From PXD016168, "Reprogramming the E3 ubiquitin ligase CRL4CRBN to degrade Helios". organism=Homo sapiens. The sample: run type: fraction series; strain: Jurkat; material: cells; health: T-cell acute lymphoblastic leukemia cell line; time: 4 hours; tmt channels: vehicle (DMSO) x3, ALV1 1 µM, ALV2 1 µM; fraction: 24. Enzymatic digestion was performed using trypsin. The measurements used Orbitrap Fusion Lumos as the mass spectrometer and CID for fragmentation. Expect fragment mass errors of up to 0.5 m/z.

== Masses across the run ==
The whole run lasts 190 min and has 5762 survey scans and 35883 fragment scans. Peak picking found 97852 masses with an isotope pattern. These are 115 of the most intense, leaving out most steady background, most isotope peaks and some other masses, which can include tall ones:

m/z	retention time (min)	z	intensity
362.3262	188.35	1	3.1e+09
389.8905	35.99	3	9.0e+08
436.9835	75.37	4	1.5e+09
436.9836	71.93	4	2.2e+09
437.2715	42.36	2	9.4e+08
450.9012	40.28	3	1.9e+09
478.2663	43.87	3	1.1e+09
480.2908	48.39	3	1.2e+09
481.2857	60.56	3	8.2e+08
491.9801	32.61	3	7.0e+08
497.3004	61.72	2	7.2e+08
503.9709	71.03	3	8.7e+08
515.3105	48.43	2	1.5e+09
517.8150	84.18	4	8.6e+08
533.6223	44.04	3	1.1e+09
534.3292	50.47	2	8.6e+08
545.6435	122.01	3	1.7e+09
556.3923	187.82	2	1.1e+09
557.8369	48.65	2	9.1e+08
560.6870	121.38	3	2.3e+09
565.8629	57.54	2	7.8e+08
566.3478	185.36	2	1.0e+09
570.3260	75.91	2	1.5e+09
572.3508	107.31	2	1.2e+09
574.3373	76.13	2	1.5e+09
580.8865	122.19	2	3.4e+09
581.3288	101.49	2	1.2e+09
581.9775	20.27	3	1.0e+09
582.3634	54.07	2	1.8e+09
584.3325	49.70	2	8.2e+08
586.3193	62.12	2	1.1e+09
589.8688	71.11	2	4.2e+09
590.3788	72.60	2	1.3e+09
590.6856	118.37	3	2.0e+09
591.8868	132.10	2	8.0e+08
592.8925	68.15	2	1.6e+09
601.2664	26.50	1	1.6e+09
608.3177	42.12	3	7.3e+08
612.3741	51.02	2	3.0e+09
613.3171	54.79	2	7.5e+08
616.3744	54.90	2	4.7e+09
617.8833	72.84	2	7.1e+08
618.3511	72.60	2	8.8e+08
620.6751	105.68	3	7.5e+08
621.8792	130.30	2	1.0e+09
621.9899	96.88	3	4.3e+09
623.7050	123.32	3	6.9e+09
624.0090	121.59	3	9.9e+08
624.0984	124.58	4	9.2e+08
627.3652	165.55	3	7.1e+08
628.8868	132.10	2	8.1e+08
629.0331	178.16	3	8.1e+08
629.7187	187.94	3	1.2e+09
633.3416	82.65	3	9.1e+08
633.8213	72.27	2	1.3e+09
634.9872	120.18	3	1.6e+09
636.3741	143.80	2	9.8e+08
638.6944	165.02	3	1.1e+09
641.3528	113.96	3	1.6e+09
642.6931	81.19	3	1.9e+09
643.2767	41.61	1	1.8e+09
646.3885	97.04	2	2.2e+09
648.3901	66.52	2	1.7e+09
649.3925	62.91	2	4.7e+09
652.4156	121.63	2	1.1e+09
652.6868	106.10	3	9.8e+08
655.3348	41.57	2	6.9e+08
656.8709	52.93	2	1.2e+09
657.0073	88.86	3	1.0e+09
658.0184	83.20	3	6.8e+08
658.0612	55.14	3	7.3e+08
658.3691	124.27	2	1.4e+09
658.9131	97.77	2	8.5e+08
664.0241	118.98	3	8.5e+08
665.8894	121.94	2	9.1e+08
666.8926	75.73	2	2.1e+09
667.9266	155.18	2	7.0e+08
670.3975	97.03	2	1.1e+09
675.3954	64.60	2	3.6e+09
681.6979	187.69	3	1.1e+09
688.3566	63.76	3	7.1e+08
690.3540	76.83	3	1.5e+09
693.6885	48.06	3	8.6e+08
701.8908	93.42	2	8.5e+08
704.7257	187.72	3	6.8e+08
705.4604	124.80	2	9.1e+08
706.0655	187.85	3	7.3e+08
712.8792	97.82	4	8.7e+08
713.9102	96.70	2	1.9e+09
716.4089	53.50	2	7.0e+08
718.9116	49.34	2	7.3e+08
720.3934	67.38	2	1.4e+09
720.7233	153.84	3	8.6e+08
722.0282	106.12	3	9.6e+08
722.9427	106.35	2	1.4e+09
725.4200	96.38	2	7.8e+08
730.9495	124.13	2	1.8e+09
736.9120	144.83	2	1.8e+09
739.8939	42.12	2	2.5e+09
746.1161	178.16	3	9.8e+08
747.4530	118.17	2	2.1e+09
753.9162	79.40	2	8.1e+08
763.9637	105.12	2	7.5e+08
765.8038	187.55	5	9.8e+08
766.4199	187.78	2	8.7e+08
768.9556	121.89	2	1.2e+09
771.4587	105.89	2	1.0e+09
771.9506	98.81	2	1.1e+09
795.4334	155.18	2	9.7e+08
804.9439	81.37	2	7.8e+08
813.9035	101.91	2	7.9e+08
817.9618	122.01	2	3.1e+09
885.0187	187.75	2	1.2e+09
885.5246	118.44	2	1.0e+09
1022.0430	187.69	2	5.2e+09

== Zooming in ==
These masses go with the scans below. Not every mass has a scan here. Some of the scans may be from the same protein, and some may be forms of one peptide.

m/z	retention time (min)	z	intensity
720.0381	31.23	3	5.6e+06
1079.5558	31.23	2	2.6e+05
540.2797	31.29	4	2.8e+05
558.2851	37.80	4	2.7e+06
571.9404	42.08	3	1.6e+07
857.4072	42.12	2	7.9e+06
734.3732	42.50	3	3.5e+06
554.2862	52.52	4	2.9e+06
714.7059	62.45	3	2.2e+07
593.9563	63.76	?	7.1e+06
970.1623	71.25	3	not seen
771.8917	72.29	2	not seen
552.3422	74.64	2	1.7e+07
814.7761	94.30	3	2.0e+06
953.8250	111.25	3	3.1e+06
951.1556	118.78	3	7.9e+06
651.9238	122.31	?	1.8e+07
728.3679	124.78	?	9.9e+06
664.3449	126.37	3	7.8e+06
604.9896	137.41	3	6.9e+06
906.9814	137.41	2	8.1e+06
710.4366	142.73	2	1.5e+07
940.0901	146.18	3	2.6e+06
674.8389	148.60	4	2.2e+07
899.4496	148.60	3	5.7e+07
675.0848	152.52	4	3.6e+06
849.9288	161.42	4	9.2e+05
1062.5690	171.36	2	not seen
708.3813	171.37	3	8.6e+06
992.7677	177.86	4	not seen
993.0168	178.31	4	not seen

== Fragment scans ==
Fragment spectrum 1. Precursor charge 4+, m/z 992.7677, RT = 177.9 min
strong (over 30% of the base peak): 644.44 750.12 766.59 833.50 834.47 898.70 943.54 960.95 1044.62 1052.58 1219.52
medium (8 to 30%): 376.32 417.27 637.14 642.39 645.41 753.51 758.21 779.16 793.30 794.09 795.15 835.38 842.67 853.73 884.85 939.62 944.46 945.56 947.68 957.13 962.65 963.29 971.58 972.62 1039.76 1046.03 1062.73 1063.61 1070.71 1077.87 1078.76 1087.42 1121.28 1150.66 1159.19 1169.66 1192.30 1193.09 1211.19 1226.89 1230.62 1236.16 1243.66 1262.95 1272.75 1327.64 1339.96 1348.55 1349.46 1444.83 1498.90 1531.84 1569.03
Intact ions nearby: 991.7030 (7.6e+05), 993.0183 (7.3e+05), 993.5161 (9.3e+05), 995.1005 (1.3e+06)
Leading candidate: [+229.1629]-AM[+15.9949]PVPTTPEFQSPVTTDQPISPEPITQPSC[+57.0215]IK[+229.1629]
Estimated probability: 0.99
Ions assigned:
m/z 833.50: y5
m/z 898.70: y14++
m/z 750.12: y11++
m/z 1219.52: y20++
m/z 943.54: b7
m/z 766.59: b12++
m/z 1044.62: y7-H2O
m/z 644.44: b4
m/z 834.47: y5 13C
m/z 962.65: y15++
m/z 1444.83: b11
m/z 1262.95: y21++
m/z 1531.84: b12
m/z 1192.30: b20++
m/z 417.27: y5++
m/z 1070.71: y17++
m/z 1121.28: y18++
m/z 637.14: y9++
m/z 944.46: b7 13C
m/z 1087.42: b18++
m/z 1339.96: b23-H2O++
m/z 842.67: b6
m/z 1272.75: y9
m/z 1226.89: b21-H2O++
m/z 1062.73: y7
m/z 1169.66: b9
m/z 645.41: b4 13C
m/z 376.32: y1
m/z 1498.90: y11
m/z 1063.61: y7 13C

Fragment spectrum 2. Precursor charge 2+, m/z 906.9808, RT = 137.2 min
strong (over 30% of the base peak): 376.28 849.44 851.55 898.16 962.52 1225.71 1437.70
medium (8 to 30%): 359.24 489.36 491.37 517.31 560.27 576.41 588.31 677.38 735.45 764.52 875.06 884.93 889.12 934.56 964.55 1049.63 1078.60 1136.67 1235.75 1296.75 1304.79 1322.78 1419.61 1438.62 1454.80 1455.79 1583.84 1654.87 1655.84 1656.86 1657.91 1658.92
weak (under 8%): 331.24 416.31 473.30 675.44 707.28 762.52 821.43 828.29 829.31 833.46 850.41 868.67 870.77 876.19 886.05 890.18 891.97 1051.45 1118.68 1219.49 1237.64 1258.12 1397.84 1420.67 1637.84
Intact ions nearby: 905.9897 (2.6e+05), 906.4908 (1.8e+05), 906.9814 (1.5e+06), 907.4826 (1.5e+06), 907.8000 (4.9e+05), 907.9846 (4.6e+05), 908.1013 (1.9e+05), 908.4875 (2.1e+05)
Leading candidate: [+229.1629]-EGTAFNISSWDK[+229.1629]
Estimated probability: 0.99
Ions assigned:
m/z 1437.70: b11
m/z 376.28: y1
m/z 851.55: y5
m/z 898.16: precursor-H2O++
m/z 849.44: b6
m/z 962.52: b7
m/z 1225.71: y8
m/z 1078.60: y7
m/z 1454.80: y11
m/z 735.45: b5
m/z 764.52: y4
m/z 588.31: b4
m/z 964.55: y6
m/z 517.31: b3
m/z 1296.75: y9
m/z 1049.63: b8
m/z 677.38: y3
m/z 359.24: b1
m/z 491.37: y2
m/z 1438.62: b11 13C
m/z 1455.79: y11 13C
m/z 934.56: a7
m/z 1322.78: b10
m/z 1419.61: b11-H2O
m/z 489.36: a3
m/z 1136.67: b9
m/z 560.27: a4
m/z 707.28: a5
m/z 473.30: y2-H2O
m/z 1397.84: y10
m/z 850.41: b6 13C
m/z 821.43: a6
m/z 416.31: b2
m/z 833.46: y5-H2O
m/z 1118.68: b9-H2O
m/z 331.24: a1

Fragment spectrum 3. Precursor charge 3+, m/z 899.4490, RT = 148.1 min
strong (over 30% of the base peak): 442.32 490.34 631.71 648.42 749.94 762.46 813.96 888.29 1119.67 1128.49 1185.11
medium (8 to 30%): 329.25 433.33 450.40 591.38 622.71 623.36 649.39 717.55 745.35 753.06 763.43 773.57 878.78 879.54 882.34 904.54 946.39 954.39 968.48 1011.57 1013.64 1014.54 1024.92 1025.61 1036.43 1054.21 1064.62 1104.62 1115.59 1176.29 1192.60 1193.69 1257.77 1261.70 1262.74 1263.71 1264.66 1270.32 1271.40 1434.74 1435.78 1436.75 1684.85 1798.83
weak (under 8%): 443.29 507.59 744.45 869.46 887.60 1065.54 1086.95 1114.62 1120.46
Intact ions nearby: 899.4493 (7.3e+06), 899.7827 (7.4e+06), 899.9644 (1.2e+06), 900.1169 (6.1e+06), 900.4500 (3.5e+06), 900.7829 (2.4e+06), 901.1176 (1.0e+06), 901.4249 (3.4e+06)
Leading candidate: [+229.1629]-VIPSFMC[+57.0215]QAGDFTNHNGTGGK[+229.1629]
Estimated probability: 0.99
Ions assigned:
m/z 1128.49: y19++
m/z 762.46: y6
m/z 442.32: b2
m/z 631.71: y10++
m/z 648.42: y5
m/z 490.34: y3
m/z 1435.78: b11
m/z 1436.75: b11 13C
m/z 1261.70: y10
m/z 773.57: b5
m/z 1263.71: b9
m/z 329.25: b1
m/z 717.55: y12++
m/z 763.43: y6 13C
m/z 1262.74: y10 13C
m/z 591.38: y4
m/z 1264.66: b9 13C
m/z 745.35: y6-NH3
m/z 450.40: y7++
m/z 753.06: y13++
m/z 649.39: y5 13C
m/z 1192.60: b8
m/z 1013.64: y8
m/z 1064.62: b7
m/z 1024.92: b16++
m/z 433.33: y2
m/z 904.54: b6
m/z 1193.69: b8 13C
m/z 1036.43: y17++
m/z 887.60: b6-NH3
m/z 1114.62: y9
m/z 443.29: b2 13C
m/z 1065.54: b7 13C
m/z 507.59: y8++

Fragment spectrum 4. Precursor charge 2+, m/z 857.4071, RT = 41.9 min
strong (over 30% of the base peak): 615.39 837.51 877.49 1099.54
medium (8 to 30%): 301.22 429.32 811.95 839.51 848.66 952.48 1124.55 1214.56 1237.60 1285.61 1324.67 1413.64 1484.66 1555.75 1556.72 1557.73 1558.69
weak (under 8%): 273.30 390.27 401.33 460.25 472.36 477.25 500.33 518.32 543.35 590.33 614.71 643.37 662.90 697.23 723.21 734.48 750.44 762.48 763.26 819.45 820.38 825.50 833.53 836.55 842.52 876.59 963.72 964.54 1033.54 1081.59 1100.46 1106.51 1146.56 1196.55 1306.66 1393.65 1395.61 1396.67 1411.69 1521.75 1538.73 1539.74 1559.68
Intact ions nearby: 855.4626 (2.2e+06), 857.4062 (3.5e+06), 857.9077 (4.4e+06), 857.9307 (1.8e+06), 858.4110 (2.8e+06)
Leading candidate: [+229.1629]-AQADFDSC[+57.0215]ISSQR
Estimated probability: 0.99
Ions assigned:
m/z 837.51: y7
m/z 877.49: b6
m/z 1099.54: y9
m/z 615.39: b4
m/z 1285.61: y11
m/z 848.66: precursor-H2O++
m/z 1214.56: y10
m/z 429.32: b2
m/z 1237.60: b9
m/z 1413.64: y12
m/z 1124.55: b8
m/z 301.22: b1
m/z 1324.67: b10
m/z 952.48: y8
m/z 500.33: b3
m/z 1539.74: b12
m/z 964.54: b7
m/z 762.48: b5
m/z 1396.67: y12-NH3
m/z 819.45: y7-H2O
m/z 477.25: y4
m/z 1100.46: y9 13C
m/z 472.36: a3
m/z 750.44: y6
m/z 1306.66: b10-H2O
m/z 590.33: y5
m/z 1395.61: y12-H2O
m/z 643.37: y11++
m/z 1393.65: b11-H2O
m/z 401.33: a2
m/z 1081.59: y9-H2O
m/z 273.30: a1
m/z 1411.69: b11
m/z 1521.75: b12-H2O
m/z 460.25: y4-NH3
m/z 1196.55: y10-H2O
m/z 390.27: y3
m/z 1106.51: b8-H2O
m/z 734.48: a5

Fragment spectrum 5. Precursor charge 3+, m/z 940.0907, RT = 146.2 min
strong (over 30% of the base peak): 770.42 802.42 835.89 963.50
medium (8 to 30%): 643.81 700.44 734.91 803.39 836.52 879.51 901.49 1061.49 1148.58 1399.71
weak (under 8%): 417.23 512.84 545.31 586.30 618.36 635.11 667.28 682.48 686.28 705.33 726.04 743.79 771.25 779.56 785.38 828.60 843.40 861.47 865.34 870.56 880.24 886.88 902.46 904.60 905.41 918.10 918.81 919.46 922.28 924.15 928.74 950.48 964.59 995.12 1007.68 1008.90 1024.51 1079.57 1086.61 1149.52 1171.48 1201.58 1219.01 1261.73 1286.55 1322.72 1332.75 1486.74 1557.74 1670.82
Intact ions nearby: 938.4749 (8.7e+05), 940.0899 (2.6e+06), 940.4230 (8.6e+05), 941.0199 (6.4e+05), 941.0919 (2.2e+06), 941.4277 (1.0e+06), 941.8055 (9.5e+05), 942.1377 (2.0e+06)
Leading candidate: [+229.1629]-C[+57.0215]DNNQYFDISALSC[+57.0215]VPC[+57.0215]GANQR
Estimated probability: 0.99
Ions assigned:
m/z 802.42: y7
m/z 770.42: b11-H2O++
m/z 835.89: b12++
m/z 879.51: b13++
m/z 700.44: b9++
m/z 1148.58: y10
m/z 901.49: y8
m/z 734.91: b10-H2O++
m/z 1399.71: b9
m/z 803.39: y7 13C
m/z 1061.49: y9
m/z 643.81: b8++
m/z 779.56: b11++
m/z 1286.55: b8
m/z 1171.48: b7
m/z 417.23: y3
m/z 1557.74: b11
m/z 1322.72: b21++
m/z 1201.58: b19++
m/z 870.56: b13-H2O++
m/z 861.47: b5
m/z 843.40: b5-H2O
m/z 1670.82: b12
m/z 1261.73: y11
m/z 1486.74: b10
m/z 1024.51: b6
m/z 545.31: y5
m/z 1149.52: y10 13C
m/z 1332.75: y12
m/z 705.33: y6
m/z 902.46: y8 13C

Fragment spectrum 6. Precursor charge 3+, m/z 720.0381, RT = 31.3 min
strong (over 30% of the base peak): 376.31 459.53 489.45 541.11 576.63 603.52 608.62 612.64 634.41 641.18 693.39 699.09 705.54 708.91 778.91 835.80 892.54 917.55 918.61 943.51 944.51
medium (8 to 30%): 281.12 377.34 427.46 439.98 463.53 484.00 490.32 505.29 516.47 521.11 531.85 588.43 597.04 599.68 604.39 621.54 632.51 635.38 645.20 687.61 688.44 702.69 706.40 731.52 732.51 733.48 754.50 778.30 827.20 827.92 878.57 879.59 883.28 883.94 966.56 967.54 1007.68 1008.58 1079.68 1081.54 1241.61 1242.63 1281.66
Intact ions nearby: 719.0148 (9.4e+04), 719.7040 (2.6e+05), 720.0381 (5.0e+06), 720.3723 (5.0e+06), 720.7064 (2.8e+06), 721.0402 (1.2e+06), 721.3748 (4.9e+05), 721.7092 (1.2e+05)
Leading candidate: [+229.1629]-EHNENLNAEM[+15.9949]QNLK[+229.1629]
Estimated probability: 0.95
Ions assigned:
m/z 376.31: y1
m/z 641.18: b9++
m/z 576.63: b8++
m/z 835.80: b12++
m/z 603.52: y3
m/z 541.11: b7++
m/z 705.54: b10-H2O++
m/z 489.45: y2
m/z 878.57: y5
m/z 604.39: y3 13C
m/z 731.52: y4
m/z 484.00: b6++
m/z 427.46: b5++
m/z 377.34: y1 13C
m/z 778.30: b11++
m/z 966.56: b6
m/z 597.04: y8++
m/z 879.59: y5 13C
m/z 490.32: y2 13C
m/z 1007.68: y6
m/z 732.51: y4 13C
m/z 439.98: y5++

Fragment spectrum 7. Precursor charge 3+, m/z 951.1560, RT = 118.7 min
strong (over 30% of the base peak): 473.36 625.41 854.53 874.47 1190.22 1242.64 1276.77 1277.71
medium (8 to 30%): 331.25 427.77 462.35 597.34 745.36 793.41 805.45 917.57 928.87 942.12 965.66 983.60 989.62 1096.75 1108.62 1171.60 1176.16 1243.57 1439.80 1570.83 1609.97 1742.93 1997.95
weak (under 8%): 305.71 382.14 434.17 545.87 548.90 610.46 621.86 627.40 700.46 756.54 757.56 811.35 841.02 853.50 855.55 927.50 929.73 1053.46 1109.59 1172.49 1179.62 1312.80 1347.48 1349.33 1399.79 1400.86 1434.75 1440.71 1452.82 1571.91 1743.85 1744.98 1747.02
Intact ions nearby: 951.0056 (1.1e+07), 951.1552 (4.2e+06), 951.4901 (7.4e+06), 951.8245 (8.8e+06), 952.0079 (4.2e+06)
Leading candidate: [+229.1629]-QDGSQEAPEAPLSSELEPFHPK[+229.1629]
Estimated probability: 0.99
Ions assigned:
m/z 473.36: y2
m/z 854.53: y5
m/z 1242.64: b10
m/z 1190.22: y20++ or b20++
m/z 874.47: b6
m/z 805.45: y12++
m/z 1997.95: b17
m/z 1609.97: y12
m/z 917.57: a7
m/z 1171.60: b9
m/z 983.60: y6
m/z 745.36: b5
m/z 1096.75: y7
m/z 427.77: y5++
m/z 1243.57: b10 13C
m/z 965.66: y6-H2O
m/z 989.62: y16++
m/z 1452.82: b12
m/z 927.50: b7-H2O
m/z 700.46: y10++
m/z 855.55: y5 13C
m/z 610.46: y3
m/z 1312.80: y9
m/z 548.90: y7++
m/z 621.86: b10++
m/z 1399.79: y10
m/z 841.02: y13++
m/z 1434.75: b12-H2O
m/z 1172.49: b9 13C
m/z 305.71: y3++
m/z 1400.86: y10 13C

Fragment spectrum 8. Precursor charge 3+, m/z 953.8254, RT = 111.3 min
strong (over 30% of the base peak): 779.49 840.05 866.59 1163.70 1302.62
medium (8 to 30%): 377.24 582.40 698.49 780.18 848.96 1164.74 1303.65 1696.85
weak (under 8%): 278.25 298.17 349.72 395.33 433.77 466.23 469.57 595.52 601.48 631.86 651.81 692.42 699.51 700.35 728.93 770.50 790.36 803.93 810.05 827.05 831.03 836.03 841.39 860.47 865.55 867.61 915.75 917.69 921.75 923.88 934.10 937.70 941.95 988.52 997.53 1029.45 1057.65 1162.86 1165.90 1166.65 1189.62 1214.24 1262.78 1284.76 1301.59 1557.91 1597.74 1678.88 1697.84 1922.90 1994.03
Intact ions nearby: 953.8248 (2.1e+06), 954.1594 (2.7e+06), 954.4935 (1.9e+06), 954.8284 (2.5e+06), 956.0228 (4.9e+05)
Leading candidate: [+229.1629]-GDQESPDAC[+57.0215]LPPTVPEAPAPPQK[+229.1629]
Estimated probability: 0.99
Ions assigned:
m/z 840.05: b14-H2O++
m/z 1163.70: y9
m/z 1302.62: b10
m/z 779.49: y13++
m/z 866.59: y6
m/z 1696.85: b14
m/z 582.40: y9++
m/z 1164.74: y9 13C
m/z 1303.65: b10 13C
m/z 698.49: y4
m/z 848.96: b14++
m/z 349.72: y4++
m/z 1697.84: b14 13C
m/z 1189.62: b9
m/z 433.77: y6++
m/z 997.53: b17++
m/z 700.35: b11++
m/z 867.61: y6 13C
m/z 827.05: y14-H2O++
m/z 631.86: y10++
m/z 836.03: y14++
m/z 651.81: b10++
m/z 790.36: b13-H2O++
m/z 601.48: y3
m/z 770.50: y13-H2O++
m/z 937.70: y7
m/z 1262.78: y10
m/z 1284.76: b10-H2O
m/z 1029.45: b8
m/z 1597.74: b13
m/z 1557.91: y13
m/z 1994.03: b17
m/z 1922.90: b16
m/z 699.51: y4 13C

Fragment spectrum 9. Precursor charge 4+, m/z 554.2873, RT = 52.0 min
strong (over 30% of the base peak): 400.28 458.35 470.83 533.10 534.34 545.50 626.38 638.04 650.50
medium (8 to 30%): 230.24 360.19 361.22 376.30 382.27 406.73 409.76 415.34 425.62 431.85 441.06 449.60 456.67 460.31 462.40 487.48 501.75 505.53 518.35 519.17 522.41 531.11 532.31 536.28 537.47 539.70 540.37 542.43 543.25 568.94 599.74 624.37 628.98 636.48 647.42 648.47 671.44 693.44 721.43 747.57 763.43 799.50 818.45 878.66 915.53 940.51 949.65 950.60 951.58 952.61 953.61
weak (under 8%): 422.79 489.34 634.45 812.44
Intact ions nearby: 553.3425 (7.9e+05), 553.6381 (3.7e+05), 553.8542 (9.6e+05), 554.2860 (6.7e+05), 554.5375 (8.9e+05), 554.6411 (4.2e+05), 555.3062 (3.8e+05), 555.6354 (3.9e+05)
Leading candidate: [+229.1629]-MQHWQPVYPPPSHPQR
Estimated probability: 0.99
Ions assigned:
m/z 470.83: b5++
m/z 650.50: b8++
m/z 638.04: y11++
m/z 458.35: y8++
m/z 400.28: y3
m/z 626.38: b3
m/z 406.73: b4++
m/z 568.94: b7++
m/z 721.43: y6
m/z 915.53: y8
m/z 818.45: y7
m/z 747.57: b10++
m/z 940.51: b5
m/z 361.22: b1
m/z 409.76: y7++
m/z 537.47: y4
m/z 382.27: y3-H2O
m/z 624.37: y5
m/z 812.44: b4
m/z 489.34: b2

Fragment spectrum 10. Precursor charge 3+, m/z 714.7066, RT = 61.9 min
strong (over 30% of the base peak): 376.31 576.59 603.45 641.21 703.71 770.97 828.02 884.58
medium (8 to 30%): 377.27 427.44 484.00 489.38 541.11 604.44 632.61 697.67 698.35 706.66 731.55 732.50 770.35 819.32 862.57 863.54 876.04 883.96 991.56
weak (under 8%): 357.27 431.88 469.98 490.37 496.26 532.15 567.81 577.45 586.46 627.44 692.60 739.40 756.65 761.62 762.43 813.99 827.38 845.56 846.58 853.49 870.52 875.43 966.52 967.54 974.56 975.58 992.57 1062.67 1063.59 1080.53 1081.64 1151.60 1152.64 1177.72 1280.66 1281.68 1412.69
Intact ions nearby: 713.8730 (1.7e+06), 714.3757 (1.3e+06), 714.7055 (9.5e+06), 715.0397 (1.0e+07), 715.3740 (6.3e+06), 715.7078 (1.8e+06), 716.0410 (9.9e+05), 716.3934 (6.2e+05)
Against scan 6, this peptide measures about 15.99 Da lighter. Shared peaks include scan 6's b6++, b7++, b8++, b9++, y1, y2, y3 and y4. Shifted by that mass, divided by the ion's charge: that scan's b11++ to 770.35, b12++ to 827.38, y5 to 862.57, y5++ to 431.88, y6 to 991.56.
Leading candidate: [+229.1629]-EHNENLNAEMQNLK[+229.1629]
Estimated probability: 0.99
Ions assigned:
m/z 641.21: b9++
m/z 576.59: b8++
m/z 376.31: y1
m/z 603.45: y3
m/z 541.11: b7++
m/z 489.38: y2
m/z 731.55: y4
m/z 706.66: b10++
m/z 862.57: y5
m/z 604.44: y3 13C
m/z 484.00: b6++
m/z 770.35: b11++
m/z 863.54: y5 13C
m/z 697.67: b10-H2O++ or b10-NH3++
m/z 427.44: b5++
m/z 377.27: y1 13C
m/z 991.56: y6
m/z 490.37: y2 13C
m/z 827.38: b12++
m/z 845.56: y5-NH3
m/z 974.56: y6-NH3
m/z 966.52: b6
m/z 975.58: y6-NH3 13C
m/z 431.88: y5++
m/z 586.46: y3-NH3
m/z 853.49: b5
m/z 496.26: b2
m/z 1080.53: b7
m/z 1062.67: y7
m/z 1280.66: b9
m/z 846.58: y5-NH3 13C
m/z 1151.60: b8
m/z 739.40: b4

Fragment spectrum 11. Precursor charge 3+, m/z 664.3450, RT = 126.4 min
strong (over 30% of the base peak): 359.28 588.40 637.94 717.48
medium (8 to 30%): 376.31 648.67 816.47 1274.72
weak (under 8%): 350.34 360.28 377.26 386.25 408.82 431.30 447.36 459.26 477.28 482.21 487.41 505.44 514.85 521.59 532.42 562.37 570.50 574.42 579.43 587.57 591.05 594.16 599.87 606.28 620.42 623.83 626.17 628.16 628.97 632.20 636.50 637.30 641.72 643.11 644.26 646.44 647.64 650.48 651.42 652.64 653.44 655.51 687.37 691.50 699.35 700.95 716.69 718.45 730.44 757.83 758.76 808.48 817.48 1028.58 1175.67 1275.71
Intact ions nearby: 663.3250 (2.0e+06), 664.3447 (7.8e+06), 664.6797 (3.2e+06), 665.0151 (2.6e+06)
Leading candidate: [+229.1629]-C[+57.0215]SPLEPDFVPDEK[+229.1629]
Estimated probability: 0.99
Ions assigned:
m/z 637.94: b9++
m/z 717.48: y4
m/z 588.40: y8++ or b8++
m/z 359.28: y4++ or y1-NH3
m/z 816.47: b5 or y5
m/z 1274.72: b9
m/z 376.31: y1
m/z 718.45: y4 13C
m/z 620.42: y3
m/z 459.26: b2-H2O
m/z 505.44: y2
m/z 808.48: b12++
m/z 1275.71: b9 13C
m/z 574.42: b3
m/z 628.97: b9-H2O++
m/z 1028.58: b7
m/z 377.26: y1 13C

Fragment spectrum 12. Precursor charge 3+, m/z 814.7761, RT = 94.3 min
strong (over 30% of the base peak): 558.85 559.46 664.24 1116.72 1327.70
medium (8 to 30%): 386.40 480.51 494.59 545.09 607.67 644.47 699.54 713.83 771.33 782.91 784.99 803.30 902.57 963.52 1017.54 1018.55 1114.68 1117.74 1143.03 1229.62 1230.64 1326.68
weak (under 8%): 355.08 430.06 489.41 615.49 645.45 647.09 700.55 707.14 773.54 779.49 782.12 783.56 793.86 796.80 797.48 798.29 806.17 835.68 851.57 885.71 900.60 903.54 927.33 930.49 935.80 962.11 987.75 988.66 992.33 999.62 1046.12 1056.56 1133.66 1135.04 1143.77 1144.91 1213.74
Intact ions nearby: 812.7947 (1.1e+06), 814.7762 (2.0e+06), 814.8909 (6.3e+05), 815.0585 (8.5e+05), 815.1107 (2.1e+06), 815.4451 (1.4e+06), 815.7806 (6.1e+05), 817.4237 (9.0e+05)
Leading candidate: [+229.1629]-K[+229.1629]LASEEPPDDEEALATIR
Estimated probability: 0.99
Ions assigned:
m/z 664.24: y12++
m/z 558.85: b6++
m/z 1116.72: b6
m/z 559.46: a1
m/z 494.59: b5++
m/z 1117.74: b6 13C
m/z 607.67: b7++
m/z 771.33: b10++
m/z 1326.68: y12
m/z 713.83: b9++
m/z 1229.62: y11
m/z 902.57: y8
m/z 1017.54: y9
m/z 644.47: y6
m/z 386.40: b3++
m/z 987.75: b5
m/z 835.68: b11++
m/z 773.54: y7
m/z 903.54: y8 13C
m/z 1213.74: b7
m/z 988.66: b5 13C
m/z 615.49: y11++
m/z 645.45: y6 13C

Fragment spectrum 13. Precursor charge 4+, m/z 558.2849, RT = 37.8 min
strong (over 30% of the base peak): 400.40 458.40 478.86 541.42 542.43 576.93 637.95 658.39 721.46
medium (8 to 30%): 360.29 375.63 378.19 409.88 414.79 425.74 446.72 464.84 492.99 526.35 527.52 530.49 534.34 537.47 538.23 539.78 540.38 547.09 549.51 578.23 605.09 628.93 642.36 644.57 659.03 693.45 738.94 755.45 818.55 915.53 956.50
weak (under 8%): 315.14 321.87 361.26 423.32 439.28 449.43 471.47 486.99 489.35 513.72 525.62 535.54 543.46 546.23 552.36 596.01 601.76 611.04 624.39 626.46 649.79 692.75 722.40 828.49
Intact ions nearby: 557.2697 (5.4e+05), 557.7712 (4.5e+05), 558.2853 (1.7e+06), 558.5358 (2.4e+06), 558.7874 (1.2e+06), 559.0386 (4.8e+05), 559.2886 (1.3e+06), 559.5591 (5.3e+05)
Compared with scan 9, this peptide measures about 15.99 Da heavier. The peaks in common include scan 9's y3, y4, y6, y7, y7++, y8, y8++ and y11++. Moved by the same mass, divided by the ion's charge: that scan's b3 to 642.36, b4 to 828.49, b4++ to 414.79, b5 to 956.50, b5++ to 478.86.
Leading candidate: [+229.1629]-M[+15.9949]QHWQPVYPPPSHPQR
Estimated probability: 0.99
Ions assigned:
m/z 478.86: b5++
m/z 658.39: b8++
m/z 458.40: y8++
m/z 637.95: y11++
m/z 576.93: b7++
m/z 721.46: y6
m/z 400.40: y3
m/z 642.36: b3
m/z 537.47: y4
m/z 414.79: b4++
m/z 818.55: y7
m/z 409.88: y7++
m/z 915.53: y8
m/z 539.78: y9++
m/z 755.45: b10++
m/z 628.93: y11-H2O++
m/z 956.50: b5
m/z 722.40: y6 13C
m/z 828.49: b4
m/z 321.87: b3++

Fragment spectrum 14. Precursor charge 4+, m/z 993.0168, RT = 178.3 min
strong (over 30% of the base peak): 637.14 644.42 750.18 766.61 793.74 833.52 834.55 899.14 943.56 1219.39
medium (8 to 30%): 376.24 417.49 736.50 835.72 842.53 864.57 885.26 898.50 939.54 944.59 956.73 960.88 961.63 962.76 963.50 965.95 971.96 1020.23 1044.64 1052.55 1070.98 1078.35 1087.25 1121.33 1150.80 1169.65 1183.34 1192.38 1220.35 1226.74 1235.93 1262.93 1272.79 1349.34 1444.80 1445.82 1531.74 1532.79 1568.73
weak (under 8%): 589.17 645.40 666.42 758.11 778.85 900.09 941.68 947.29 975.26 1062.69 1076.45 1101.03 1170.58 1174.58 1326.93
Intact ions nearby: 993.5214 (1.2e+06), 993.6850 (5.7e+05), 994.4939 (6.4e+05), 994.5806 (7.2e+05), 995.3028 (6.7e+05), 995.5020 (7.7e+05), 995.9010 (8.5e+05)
Leading candidate: [+229.1629]-AM[+15.9949]PVPTTPEFQSPVTTDQPISPEPITQPSC[+57.0215]IK[+229.1629] selected as M+1
Estimated probability: 0.90
Ions assigned:
m/z 833.52: y5
m/z 1219.39: y20++
m/z 766.61: b12++
m/z 793.74: y12++
m/z 943.56: b7
m/z 644.42: b4
m/z 750.18: y11++
m/z 834.55: y5 13C
m/z 637.14: y9++
m/z 898.50: y14++
m/z 1262.93: y21++
m/z 1192.38: b20++
m/z 1121.33: y18++
m/z 1444.80: b11
m/z 1531.74: b12
m/z 1044.64: y7-H2O
m/z 417.49: y5++
m/z 1532.79: b12 13C
m/z 1235.93: b21++
m/z 1087.25: b18++
m/z 956.73: b16-H2O++
m/z 961.63: y6
m/z 1445.82: b11 13C
m/z 1169.65: b9
m/z 842.53: b6
m/z 1020.23: y16++
m/z 965.95: b16++
m/z 1183.34: b20-H2O++
m/z 1568.73: b27++ or y12-NH3
m/z 1070.98: y17++
m/z 864.57: b14++
m/z 376.24: y1
m/z 736.50: y4
m/z 1226.74: b21-H2O++
m/z 1272.79: y9
m/z 1326.93: y22++
m/z 1062.69: y7
m/z 645.40: b4 13C

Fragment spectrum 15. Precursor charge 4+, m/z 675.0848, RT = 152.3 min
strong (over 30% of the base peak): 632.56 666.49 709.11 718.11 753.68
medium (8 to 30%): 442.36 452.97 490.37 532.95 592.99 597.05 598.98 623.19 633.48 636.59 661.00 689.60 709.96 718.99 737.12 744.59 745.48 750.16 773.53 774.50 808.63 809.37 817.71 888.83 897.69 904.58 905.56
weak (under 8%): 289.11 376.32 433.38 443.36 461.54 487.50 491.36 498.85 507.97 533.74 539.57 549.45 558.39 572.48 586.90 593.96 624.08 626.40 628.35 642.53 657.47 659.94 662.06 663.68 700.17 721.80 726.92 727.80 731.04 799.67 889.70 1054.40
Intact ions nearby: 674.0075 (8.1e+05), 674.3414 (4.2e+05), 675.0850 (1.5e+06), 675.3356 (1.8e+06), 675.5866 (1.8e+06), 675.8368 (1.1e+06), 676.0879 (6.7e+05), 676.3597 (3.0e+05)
Against scan 3, this peptide measures about 0.98 Da heavier. Recurring here: scan 3's b2, b5, b6, y2, y3 and y8++.
Leading candidate: [+229.1629]-VIPSFMC[+57.0215]QAGDFTNHN[+0.9840]GTGGK[+229.1629]
Estimated probability: 0.60
Runners-up: [+229.1629]-VIPSFMC[+57.0215]QAGDFTN[+0.9840]HNGTGGK[+229.1629], probability 0.40
Ions assigned (first sequence):
m/z 718.11: y12++
m/z 709.11: y12-H2O++ or b11-H2O++
m/z 753.68: y13++
m/z 744.59: y13-H2O++
m/z 773.53: b5
m/z 904.58: b6
m/z 442.36: b2
m/z 452.97: b6++
m/z 490.37: y3
m/z 808.63: y14-H2O++
m/z 598.98: y15+++
m/z 817.71: y14++
m/z 905.56: b6 13C
m/z 532.95: b7++
m/z 597.05: b8++
m/z 897.69: y15++
m/z 661.00: b10++
m/z 689.60: y11++
m/z 558.39: y9++
m/z 539.57: b3
m/z 433.38: y2
m/z 507.97: y8++
m/z 376.32: y1
m/z 626.40: b4
m/z 491.36: y3 13C
m/z 443.36: b2 13C

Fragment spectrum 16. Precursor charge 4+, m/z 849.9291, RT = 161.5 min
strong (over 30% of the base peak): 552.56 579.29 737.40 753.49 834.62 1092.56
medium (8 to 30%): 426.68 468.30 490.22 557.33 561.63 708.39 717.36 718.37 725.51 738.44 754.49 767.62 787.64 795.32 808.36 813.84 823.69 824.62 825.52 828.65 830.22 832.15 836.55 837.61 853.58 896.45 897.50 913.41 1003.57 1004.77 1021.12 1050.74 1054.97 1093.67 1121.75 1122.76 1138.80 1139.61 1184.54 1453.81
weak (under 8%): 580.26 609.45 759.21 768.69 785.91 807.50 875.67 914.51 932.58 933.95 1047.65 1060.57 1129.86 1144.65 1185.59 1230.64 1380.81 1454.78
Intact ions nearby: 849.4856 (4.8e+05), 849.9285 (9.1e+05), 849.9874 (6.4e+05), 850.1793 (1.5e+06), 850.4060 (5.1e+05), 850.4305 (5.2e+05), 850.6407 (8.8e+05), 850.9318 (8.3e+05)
Leading candidate: [+229.1629]-TPEPVVPTAPELQPSTSTDQPVTSEPTYQA
Estimated probability: 0.90
Ions assigned:
m/z 753.49: b5
m/z 1092.56: y10
m/z 579.29: y5
m/z 1121.75: b9
m/z 1093.67: y10 13C
m/z 557.33: b3
m/z 754.49: b5 13C
m/z 896.45: y8
m/z 795.32: y7
m/z 1122.76: b9 13C
m/z 897.50: y8 13C
m/z 725.51: a5
m/z 708.39: y6
m/z 1050.74: b8
m/z 580.26: y5 13C
m/z 932.58: b7-NH3

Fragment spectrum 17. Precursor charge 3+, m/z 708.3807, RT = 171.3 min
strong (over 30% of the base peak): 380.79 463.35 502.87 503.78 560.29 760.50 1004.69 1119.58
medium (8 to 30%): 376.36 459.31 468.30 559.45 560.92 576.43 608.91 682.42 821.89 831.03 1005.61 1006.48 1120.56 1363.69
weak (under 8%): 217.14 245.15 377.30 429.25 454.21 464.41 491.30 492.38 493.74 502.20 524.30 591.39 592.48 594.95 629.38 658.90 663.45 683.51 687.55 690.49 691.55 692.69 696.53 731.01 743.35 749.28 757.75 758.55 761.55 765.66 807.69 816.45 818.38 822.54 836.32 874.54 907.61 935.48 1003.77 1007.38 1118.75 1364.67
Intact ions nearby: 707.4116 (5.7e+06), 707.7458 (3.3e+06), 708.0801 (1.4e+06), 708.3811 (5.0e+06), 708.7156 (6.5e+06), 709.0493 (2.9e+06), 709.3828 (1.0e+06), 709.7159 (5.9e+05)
Leading candidate: [+229.1629]-M[+15.9949]PDC[+57.0215]SVALPFPSISK[+229.1629]
Estimated probability: 0.99
Ions assigned:
m/z 503.78: b7++
m/z 1004.69: y7
m/z 502.87: y7++
m/z 1119.58: b8
m/z 560.29: b8++
m/z 380.79: y5++
m/z 760.50: y5
m/z 463.35: y2
m/z 1006.48: b7
m/z 682.42: b10++
m/z 468.30: b6++
m/z 1005.61: y7 13C
m/z 1363.69: b10
m/z 1120.56: b8 13C
m/z 821.89: b13-H2O++
m/z 608.91: b9++
m/z 559.45: y8++ or y3-NH3
m/z 576.43: y3
m/z 376.36: y1
m/z 831.03: b13++
m/z 935.48: b6
m/z 761.55: y5 13C
m/z 907.61: y6
m/z 731.01: b11++
m/z 594.95: y9++
m/z 1364.67: b10 13C
m/z 1007.38: b7 13C
m/z 663.45: y4
m/z 749.28: b4
m/z 818.38: b5-H2O
m/z 816.45: y13-H2O++
m/z 836.32: b5
m/z 464.41: y2 13C

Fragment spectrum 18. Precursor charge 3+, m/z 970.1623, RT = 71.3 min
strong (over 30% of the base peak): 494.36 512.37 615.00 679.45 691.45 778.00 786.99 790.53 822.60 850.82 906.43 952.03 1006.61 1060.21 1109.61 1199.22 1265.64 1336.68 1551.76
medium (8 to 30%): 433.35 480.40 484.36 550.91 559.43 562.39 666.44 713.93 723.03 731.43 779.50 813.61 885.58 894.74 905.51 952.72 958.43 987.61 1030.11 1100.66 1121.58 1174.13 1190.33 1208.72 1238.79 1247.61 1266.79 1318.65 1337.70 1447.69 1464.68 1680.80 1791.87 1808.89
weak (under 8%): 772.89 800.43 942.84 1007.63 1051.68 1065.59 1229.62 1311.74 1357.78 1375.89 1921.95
Leading candidate: [+229.1629]-GPGAPGLAHLQESQAGSDTDVEEGK[+229.1629]
Estimated probability: 0.99
Ions assigned:
m/z 850.82: b16++
m/z 1265.64: y10
m/z 822.60: b15++
m/z 1336.68: y11
m/z 1060.21: b20++
m/z 679.45: b12++
m/z 786.99: b14++
m/z 778.00: b14-H2O++
m/z 952.03: b18++
m/z 1006.61: y7
m/z 494.36: b9++ or b4-H2O
m/z 615.00: b11++
m/z 1551.76: y13
m/z 691.45: y4
m/z 790.53: y5
m/z 1109.61: b21++
m/z 512.37: b4
m/z 1199.22: y21++
m/z 723.03: b13++
m/z 550.91: b10++
m/z 1238.79: b23++
m/z 987.61: b9
m/z 1208.72: y9
m/z 1174.13: b22++
m/z 779.50: b7
m/z 1266.79: y10 13C
m/z 1121.58: y8
m/z 1100.66: b10
m/z 562.39: y3
m/z 1680.80: y14
m/z 713.93: b13-H2O++
m/z 433.35: y2
m/z 1030.11: y17++
m/z 885.58: b17-H2O++
m/z 905.51: y6
m/z 894.74: b17++
m/z 1190.33: y21-H2O++
m/z 1464.68: y12
m/z 1447.69: y12-NH3
m/z 813.61: b15-H2O++
m/z 1337.70: y11 13C
m/z 1808.89: y15
m/z 666.44: b6
m/z 1247.61: y10-H2O
m/z 1791.87: y15-NH3
m/z 1318.65: y11-H2O
m/z 484.36: a4
m/z 1065.59: y18++
m/z 1229.62: b23-H2O++
m/z 1007.63: y7 13C
m/z 1921.95: y16
m/z 1311.74: y24++
m/z 1357.78: b12

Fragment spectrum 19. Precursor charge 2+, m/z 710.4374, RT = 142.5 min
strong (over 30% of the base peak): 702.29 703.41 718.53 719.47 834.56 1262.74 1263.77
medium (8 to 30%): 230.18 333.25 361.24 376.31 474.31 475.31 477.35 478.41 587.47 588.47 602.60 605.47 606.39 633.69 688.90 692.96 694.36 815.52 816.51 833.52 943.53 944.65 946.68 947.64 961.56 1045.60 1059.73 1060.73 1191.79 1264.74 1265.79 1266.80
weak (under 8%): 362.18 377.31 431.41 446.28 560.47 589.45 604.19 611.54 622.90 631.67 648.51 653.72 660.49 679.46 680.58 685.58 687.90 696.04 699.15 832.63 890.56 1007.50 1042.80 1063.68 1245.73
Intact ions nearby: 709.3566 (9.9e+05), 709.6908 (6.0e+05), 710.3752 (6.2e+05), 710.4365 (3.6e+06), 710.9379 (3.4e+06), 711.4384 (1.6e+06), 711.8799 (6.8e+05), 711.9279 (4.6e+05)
Leading candidate: [+229.1629]-MLLDLQTK[+229.1629]
Estimated probability: 0.99
Ions assigned:
m/z 718.53: y4
m/z 361.24: b1
m/z 587.47: b3
m/z 474.31: b2
m/z 477.35: y2
m/z 833.52: y5
m/z 605.47: y3
m/z 816.51: y5-NH3
m/z 376.31: y1
m/z 1059.73: y7
m/z 946.68: y6
m/z 815.52: b5
m/z 333.25: a1
m/z 943.53: b6
m/z 362.18: b1 13C
m/z 377.31: y1 13C
m/z 446.28: a2
m/z 1042.80: y7-NH3

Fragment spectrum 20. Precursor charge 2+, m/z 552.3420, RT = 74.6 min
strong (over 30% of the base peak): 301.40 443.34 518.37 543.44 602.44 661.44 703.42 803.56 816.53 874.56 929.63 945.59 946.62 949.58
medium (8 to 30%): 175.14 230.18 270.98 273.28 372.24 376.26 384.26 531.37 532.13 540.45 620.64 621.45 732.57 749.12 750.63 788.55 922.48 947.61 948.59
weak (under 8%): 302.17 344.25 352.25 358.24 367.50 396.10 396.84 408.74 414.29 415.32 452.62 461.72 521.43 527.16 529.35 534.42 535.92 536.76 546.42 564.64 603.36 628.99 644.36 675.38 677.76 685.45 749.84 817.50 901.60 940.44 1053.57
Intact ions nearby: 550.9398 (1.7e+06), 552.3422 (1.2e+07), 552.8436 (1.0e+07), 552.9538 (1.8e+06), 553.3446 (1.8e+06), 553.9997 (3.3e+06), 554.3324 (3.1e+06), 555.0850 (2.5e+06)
Leading candidate: [+229.1629]-AAAPYLLR
Estimated probability: 0.99
Ions assigned:
m/z 816.53: b6
m/z 703.42: b5
m/z 929.63: b7
m/z 443.34: b3
m/z 803.56: y7
m/z 301.40: b1
m/z 543.44: precursor-H2O++
m/z 661.44: y5
m/z 732.57: y6
m/z 372.24: b2
m/z 175.14: y1
m/z 273.28: a1
m/z 788.55: a6
m/z 384.26: y3-NH3
m/z 540.45: b4
m/z 415.32: a3
m/z 344.25: a2
m/z 817.50: b6 13C
m/z 901.60: a7
m/z 546.42: y4-H2O
m/z 644.36: y5-NH3
m/z 685.45: b5-H2O

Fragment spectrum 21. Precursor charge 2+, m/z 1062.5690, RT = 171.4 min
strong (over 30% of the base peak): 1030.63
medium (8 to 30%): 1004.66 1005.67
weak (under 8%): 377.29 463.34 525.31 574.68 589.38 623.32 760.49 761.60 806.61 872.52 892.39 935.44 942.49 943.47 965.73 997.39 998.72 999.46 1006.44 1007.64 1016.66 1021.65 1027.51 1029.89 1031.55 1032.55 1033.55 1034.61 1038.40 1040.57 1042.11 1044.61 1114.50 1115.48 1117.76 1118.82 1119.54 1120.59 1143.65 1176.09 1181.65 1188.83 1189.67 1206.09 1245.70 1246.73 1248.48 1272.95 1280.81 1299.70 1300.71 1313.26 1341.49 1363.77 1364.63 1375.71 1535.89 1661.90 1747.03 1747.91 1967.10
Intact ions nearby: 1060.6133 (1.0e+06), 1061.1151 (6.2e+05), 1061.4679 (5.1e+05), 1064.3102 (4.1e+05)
Leading candidate: [+229.1629]-M[+15.9949]PDC[+57.0215]SVALPFPSISK[+229.1629] selected as M+1
Estimated probability: 0.90
Ions assigned:
m/z 1004.66: y7
m/z 1747.91: b14
m/z 760.49: y5
m/z 1117.76: y8
m/z 1119.54: b8
m/z 761.60: y5 13C
m/z 1188.83: y9
m/z 589.38: b3
m/z 463.34: y2
m/z 935.44: b6
m/z 377.29: b1
m/z 1363.77: b10

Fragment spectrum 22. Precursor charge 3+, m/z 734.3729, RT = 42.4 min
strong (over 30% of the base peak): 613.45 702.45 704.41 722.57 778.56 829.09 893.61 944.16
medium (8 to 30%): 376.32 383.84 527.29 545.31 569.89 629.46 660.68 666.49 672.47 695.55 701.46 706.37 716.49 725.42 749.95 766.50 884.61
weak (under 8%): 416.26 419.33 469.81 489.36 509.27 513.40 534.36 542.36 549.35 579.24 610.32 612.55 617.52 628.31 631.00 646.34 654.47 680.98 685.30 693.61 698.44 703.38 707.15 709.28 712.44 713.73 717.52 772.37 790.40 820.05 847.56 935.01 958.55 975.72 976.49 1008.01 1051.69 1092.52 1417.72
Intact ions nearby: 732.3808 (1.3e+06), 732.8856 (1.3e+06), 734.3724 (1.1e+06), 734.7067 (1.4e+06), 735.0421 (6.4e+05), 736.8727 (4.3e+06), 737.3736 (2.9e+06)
Leading candidate: VSQTETGSWSAETAPGVHK[+229.1629]
Estimated probability: 0.99
Ions assigned:
m/z 829.09: y14++
m/z 778.56: y13++
m/z 944.16: y16++
m/z 613.45: y10++
m/z 893.61: y15++
m/z 666.49: y17-H2O+++
m/z 706.37: y11++
m/z 672.47: y17+++
m/z 749.95: y12++
m/z 383.84: y5++
m/z 695.55: y18-H2O+++
m/z 569.89: y9++
m/z 701.46: y18+++
m/z 766.50: y5
m/z 545.31: b5
m/z 376.32: y1
m/z 527.29: b5-H2O
m/z 884.61: y15-H2O++
m/z 629.46: b6-NH3
m/z 513.40: y2
m/z 628.31: b6-H2O
m/z 646.34: b6
m/z 685.30: b7-H2O
m/z 419.33: y6++
m/z 469.81: y7++
m/z 772.37: b8-H2O
m/z 416.26: b4
m/z 958.55: b9-H2O
m/z 976.49: b9
m/z 612.55: y3
m/z 1008.01: y17++
m/z 534.36: y8++
m/z 790.40: b8
m/z 1417.72: b14-H2O
m/z 1051.69: y18++

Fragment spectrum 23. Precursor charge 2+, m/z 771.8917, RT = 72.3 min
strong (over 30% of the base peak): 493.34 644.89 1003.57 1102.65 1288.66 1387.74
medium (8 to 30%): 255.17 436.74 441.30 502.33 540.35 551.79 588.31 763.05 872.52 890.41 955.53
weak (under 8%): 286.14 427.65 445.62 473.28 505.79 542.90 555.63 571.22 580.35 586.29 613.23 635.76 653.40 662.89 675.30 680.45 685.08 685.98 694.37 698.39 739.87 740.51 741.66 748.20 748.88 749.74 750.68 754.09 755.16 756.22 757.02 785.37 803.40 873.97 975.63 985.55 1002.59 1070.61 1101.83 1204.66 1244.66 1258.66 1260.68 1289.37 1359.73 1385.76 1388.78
Leading candidate: [+229.1629]-NEDSQSIVWVH
Estimated probability: 0.99
Ions assigned:
m/z 1102.65: b8
m/z 1387.74: b10
m/z 1288.66: b9
m/z 1003.57: b7
m/z 441.30: y3
m/z 588.31: b3
m/z 955.53: y8
m/z 872.52: b6-H2O
m/z 890.41: b6
m/z 763.05: precursor-H2O++
m/z 540.35: y4
m/z 255.17: y2
m/z 985.55: b7-H2O
m/z 803.40: b5
m/z 1388.78: b10 13C
m/z 740.51: y6
m/z 473.28: b2
m/z 1070.61: y9
m/z 1260.68: a9
m/z 675.30: b4
m/z 741.66: y6 13C
m/z 785.37: b5-H2O

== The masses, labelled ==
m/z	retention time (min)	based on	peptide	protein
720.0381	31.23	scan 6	[+229.1629]-EHNENLNAEM[+15.9949]QNLK[+229.1629]	HMMR
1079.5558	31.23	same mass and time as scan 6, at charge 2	[+229.1629]-EHNENLNAEM[+15.9949]QNLK[+229.1629]	HMMR
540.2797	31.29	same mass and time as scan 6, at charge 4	[+229.1629]-EHNENLNAEM[+15.9949]QNLK[+229.1629]	HMMR
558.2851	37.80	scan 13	[+229.1629]-M[+15.9949]QHWQPVYPPPSHPQR	PRRC2B
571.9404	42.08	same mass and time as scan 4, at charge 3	[+229.1629]-AQADFDSC[+57.0215]ISSQR	PRRC2B
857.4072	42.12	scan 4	[+229.1629]-AQADFDSC[+57.0215]ISSQR	PRRC2B
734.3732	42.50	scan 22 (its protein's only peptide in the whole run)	VSQTETGSWSAETAPGVHK[+229.1629]	SH2D1A (rests on one peptide)
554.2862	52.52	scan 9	[+229.1629]-MQHWQPVYPPPSHPQR	PRRC2B
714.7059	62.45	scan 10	[+229.1629]-EHNENLNAEMQNLK[+229.1629]	HMMR
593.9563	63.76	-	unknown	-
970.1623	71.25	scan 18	[+229.1629]-GPGAPGLAHLQESQAGSDTDVEEGK[+229.1629]	MDC1
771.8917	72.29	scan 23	[+229.1629]-NEDSQSIVWVH	ATXN10
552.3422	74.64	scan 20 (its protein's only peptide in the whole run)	[+229.1629]-AAAPYLLR	TMEM102 (rests on one peptide)
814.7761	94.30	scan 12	[+229.1629]-K[+229.1629]LASEEPPDDEEALATIR	ATXN10
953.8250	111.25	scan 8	[+229.1629]-GDQESPDAC[+57.0215]LPPTVPEAPAPPQK[+229.1629]	MDC1
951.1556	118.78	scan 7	[+229.1629]-QDGSQEAPEAPLSSELEPFHPK[+229.1629]	MDC1
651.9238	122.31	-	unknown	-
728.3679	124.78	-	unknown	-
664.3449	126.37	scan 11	[+229.1629]-C[+57.0215]SPLEPDFVPDEK[+229.1629]	PRRC2B
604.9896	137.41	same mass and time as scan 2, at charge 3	[+229.1629]-EGTAFNISSWDK[+229.1629]	PRRC2B
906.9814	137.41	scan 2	[+229.1629]-EGTAFNISSWDK[+229.1629]	PRRC2B
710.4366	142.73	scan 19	[+229.1629]-MLLDLQTK[+229.1629]	HMMR
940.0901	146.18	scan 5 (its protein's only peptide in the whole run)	[+229.1629]-C[+57.0215]DNNQYFDISALSC[+57.0215]VPC[+57.0215]GANQR	TMEM67 (rests on one peptide)
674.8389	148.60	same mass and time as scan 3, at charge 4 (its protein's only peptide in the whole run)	[+229.1629]-VIPSFMC[+57.0215]QAGDFTNHNGTGGK[+229.1629]	PPIF (rests on one peptide)
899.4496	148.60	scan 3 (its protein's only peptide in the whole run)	[+229.1629]-VIPSFMC[+57.0215]QAGDFTNHNGTGGK[+229.1629]	PPIF (rests on one peptide)
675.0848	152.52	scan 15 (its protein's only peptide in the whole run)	[+229.1629]-VIPSFMC[+57.0215]QAGDFTNHN[+0.9840]GTGGK[+229.1629] (site uncertain)	PPIF (rests on one peptide)
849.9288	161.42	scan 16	[+229.1629]-TPEPVVPTAPELQPSTSTDQPVTSEPTYQA	MDC1
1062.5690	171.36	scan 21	[+229.1629]-M[+15.9949]PDC[+57.0215]SVALPFPSISK[+229.1629] selected as M+1	MDC1
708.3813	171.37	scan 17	[+229.1629]-M[+15.9949]PDC[+57.0215]SVALPFPSISK[+229.1629]	MDC1
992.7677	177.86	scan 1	[+229.1629]-AM[+15.9949]PVPTTPEFQSPVTTDQPISPEPITQPSC[+57.0215]IK[+229.1629]	MDC1
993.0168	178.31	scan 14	[+229.1629]-AM[+15.9949]PVPTTPEFQSPVTTDQPISPEPITQPSC[+57.0215]IK[+229.1629] selected as M+1	MDC1

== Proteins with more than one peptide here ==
- Scans 1, 7, 8, 14, 16, 17, 18 and 21: 6 peptides of Mediator of DNA damage checkpoint protein 1 (MDC1, Q14676). These scans cover residues 59-73, 360-384, 1029-1051, 1083-1104, 1239-1268 and 1691-1722 of its 2089 residues.
- Scans 2, 4, 9, 11 and 13: 4 peptides of Protein PRRC2B (PRRC2B, Q5JSZ5). These scans cover residues 643-658, 812-824, 852-864 and 893-904 of its 2229 residues.
- Scans 6, 10 and 19: 2 peptides of Hyaluronan mediated motility receptor (HMMR, O75330). These scans cover residues 309-322 and 511-518 of its 724 residues.
- Scans 12 and 23: 2 peptides of Ataxin-10 (ATXN10, Q9UBB4). These scans cover residues 146-156 and 288-305 of its 475 residues.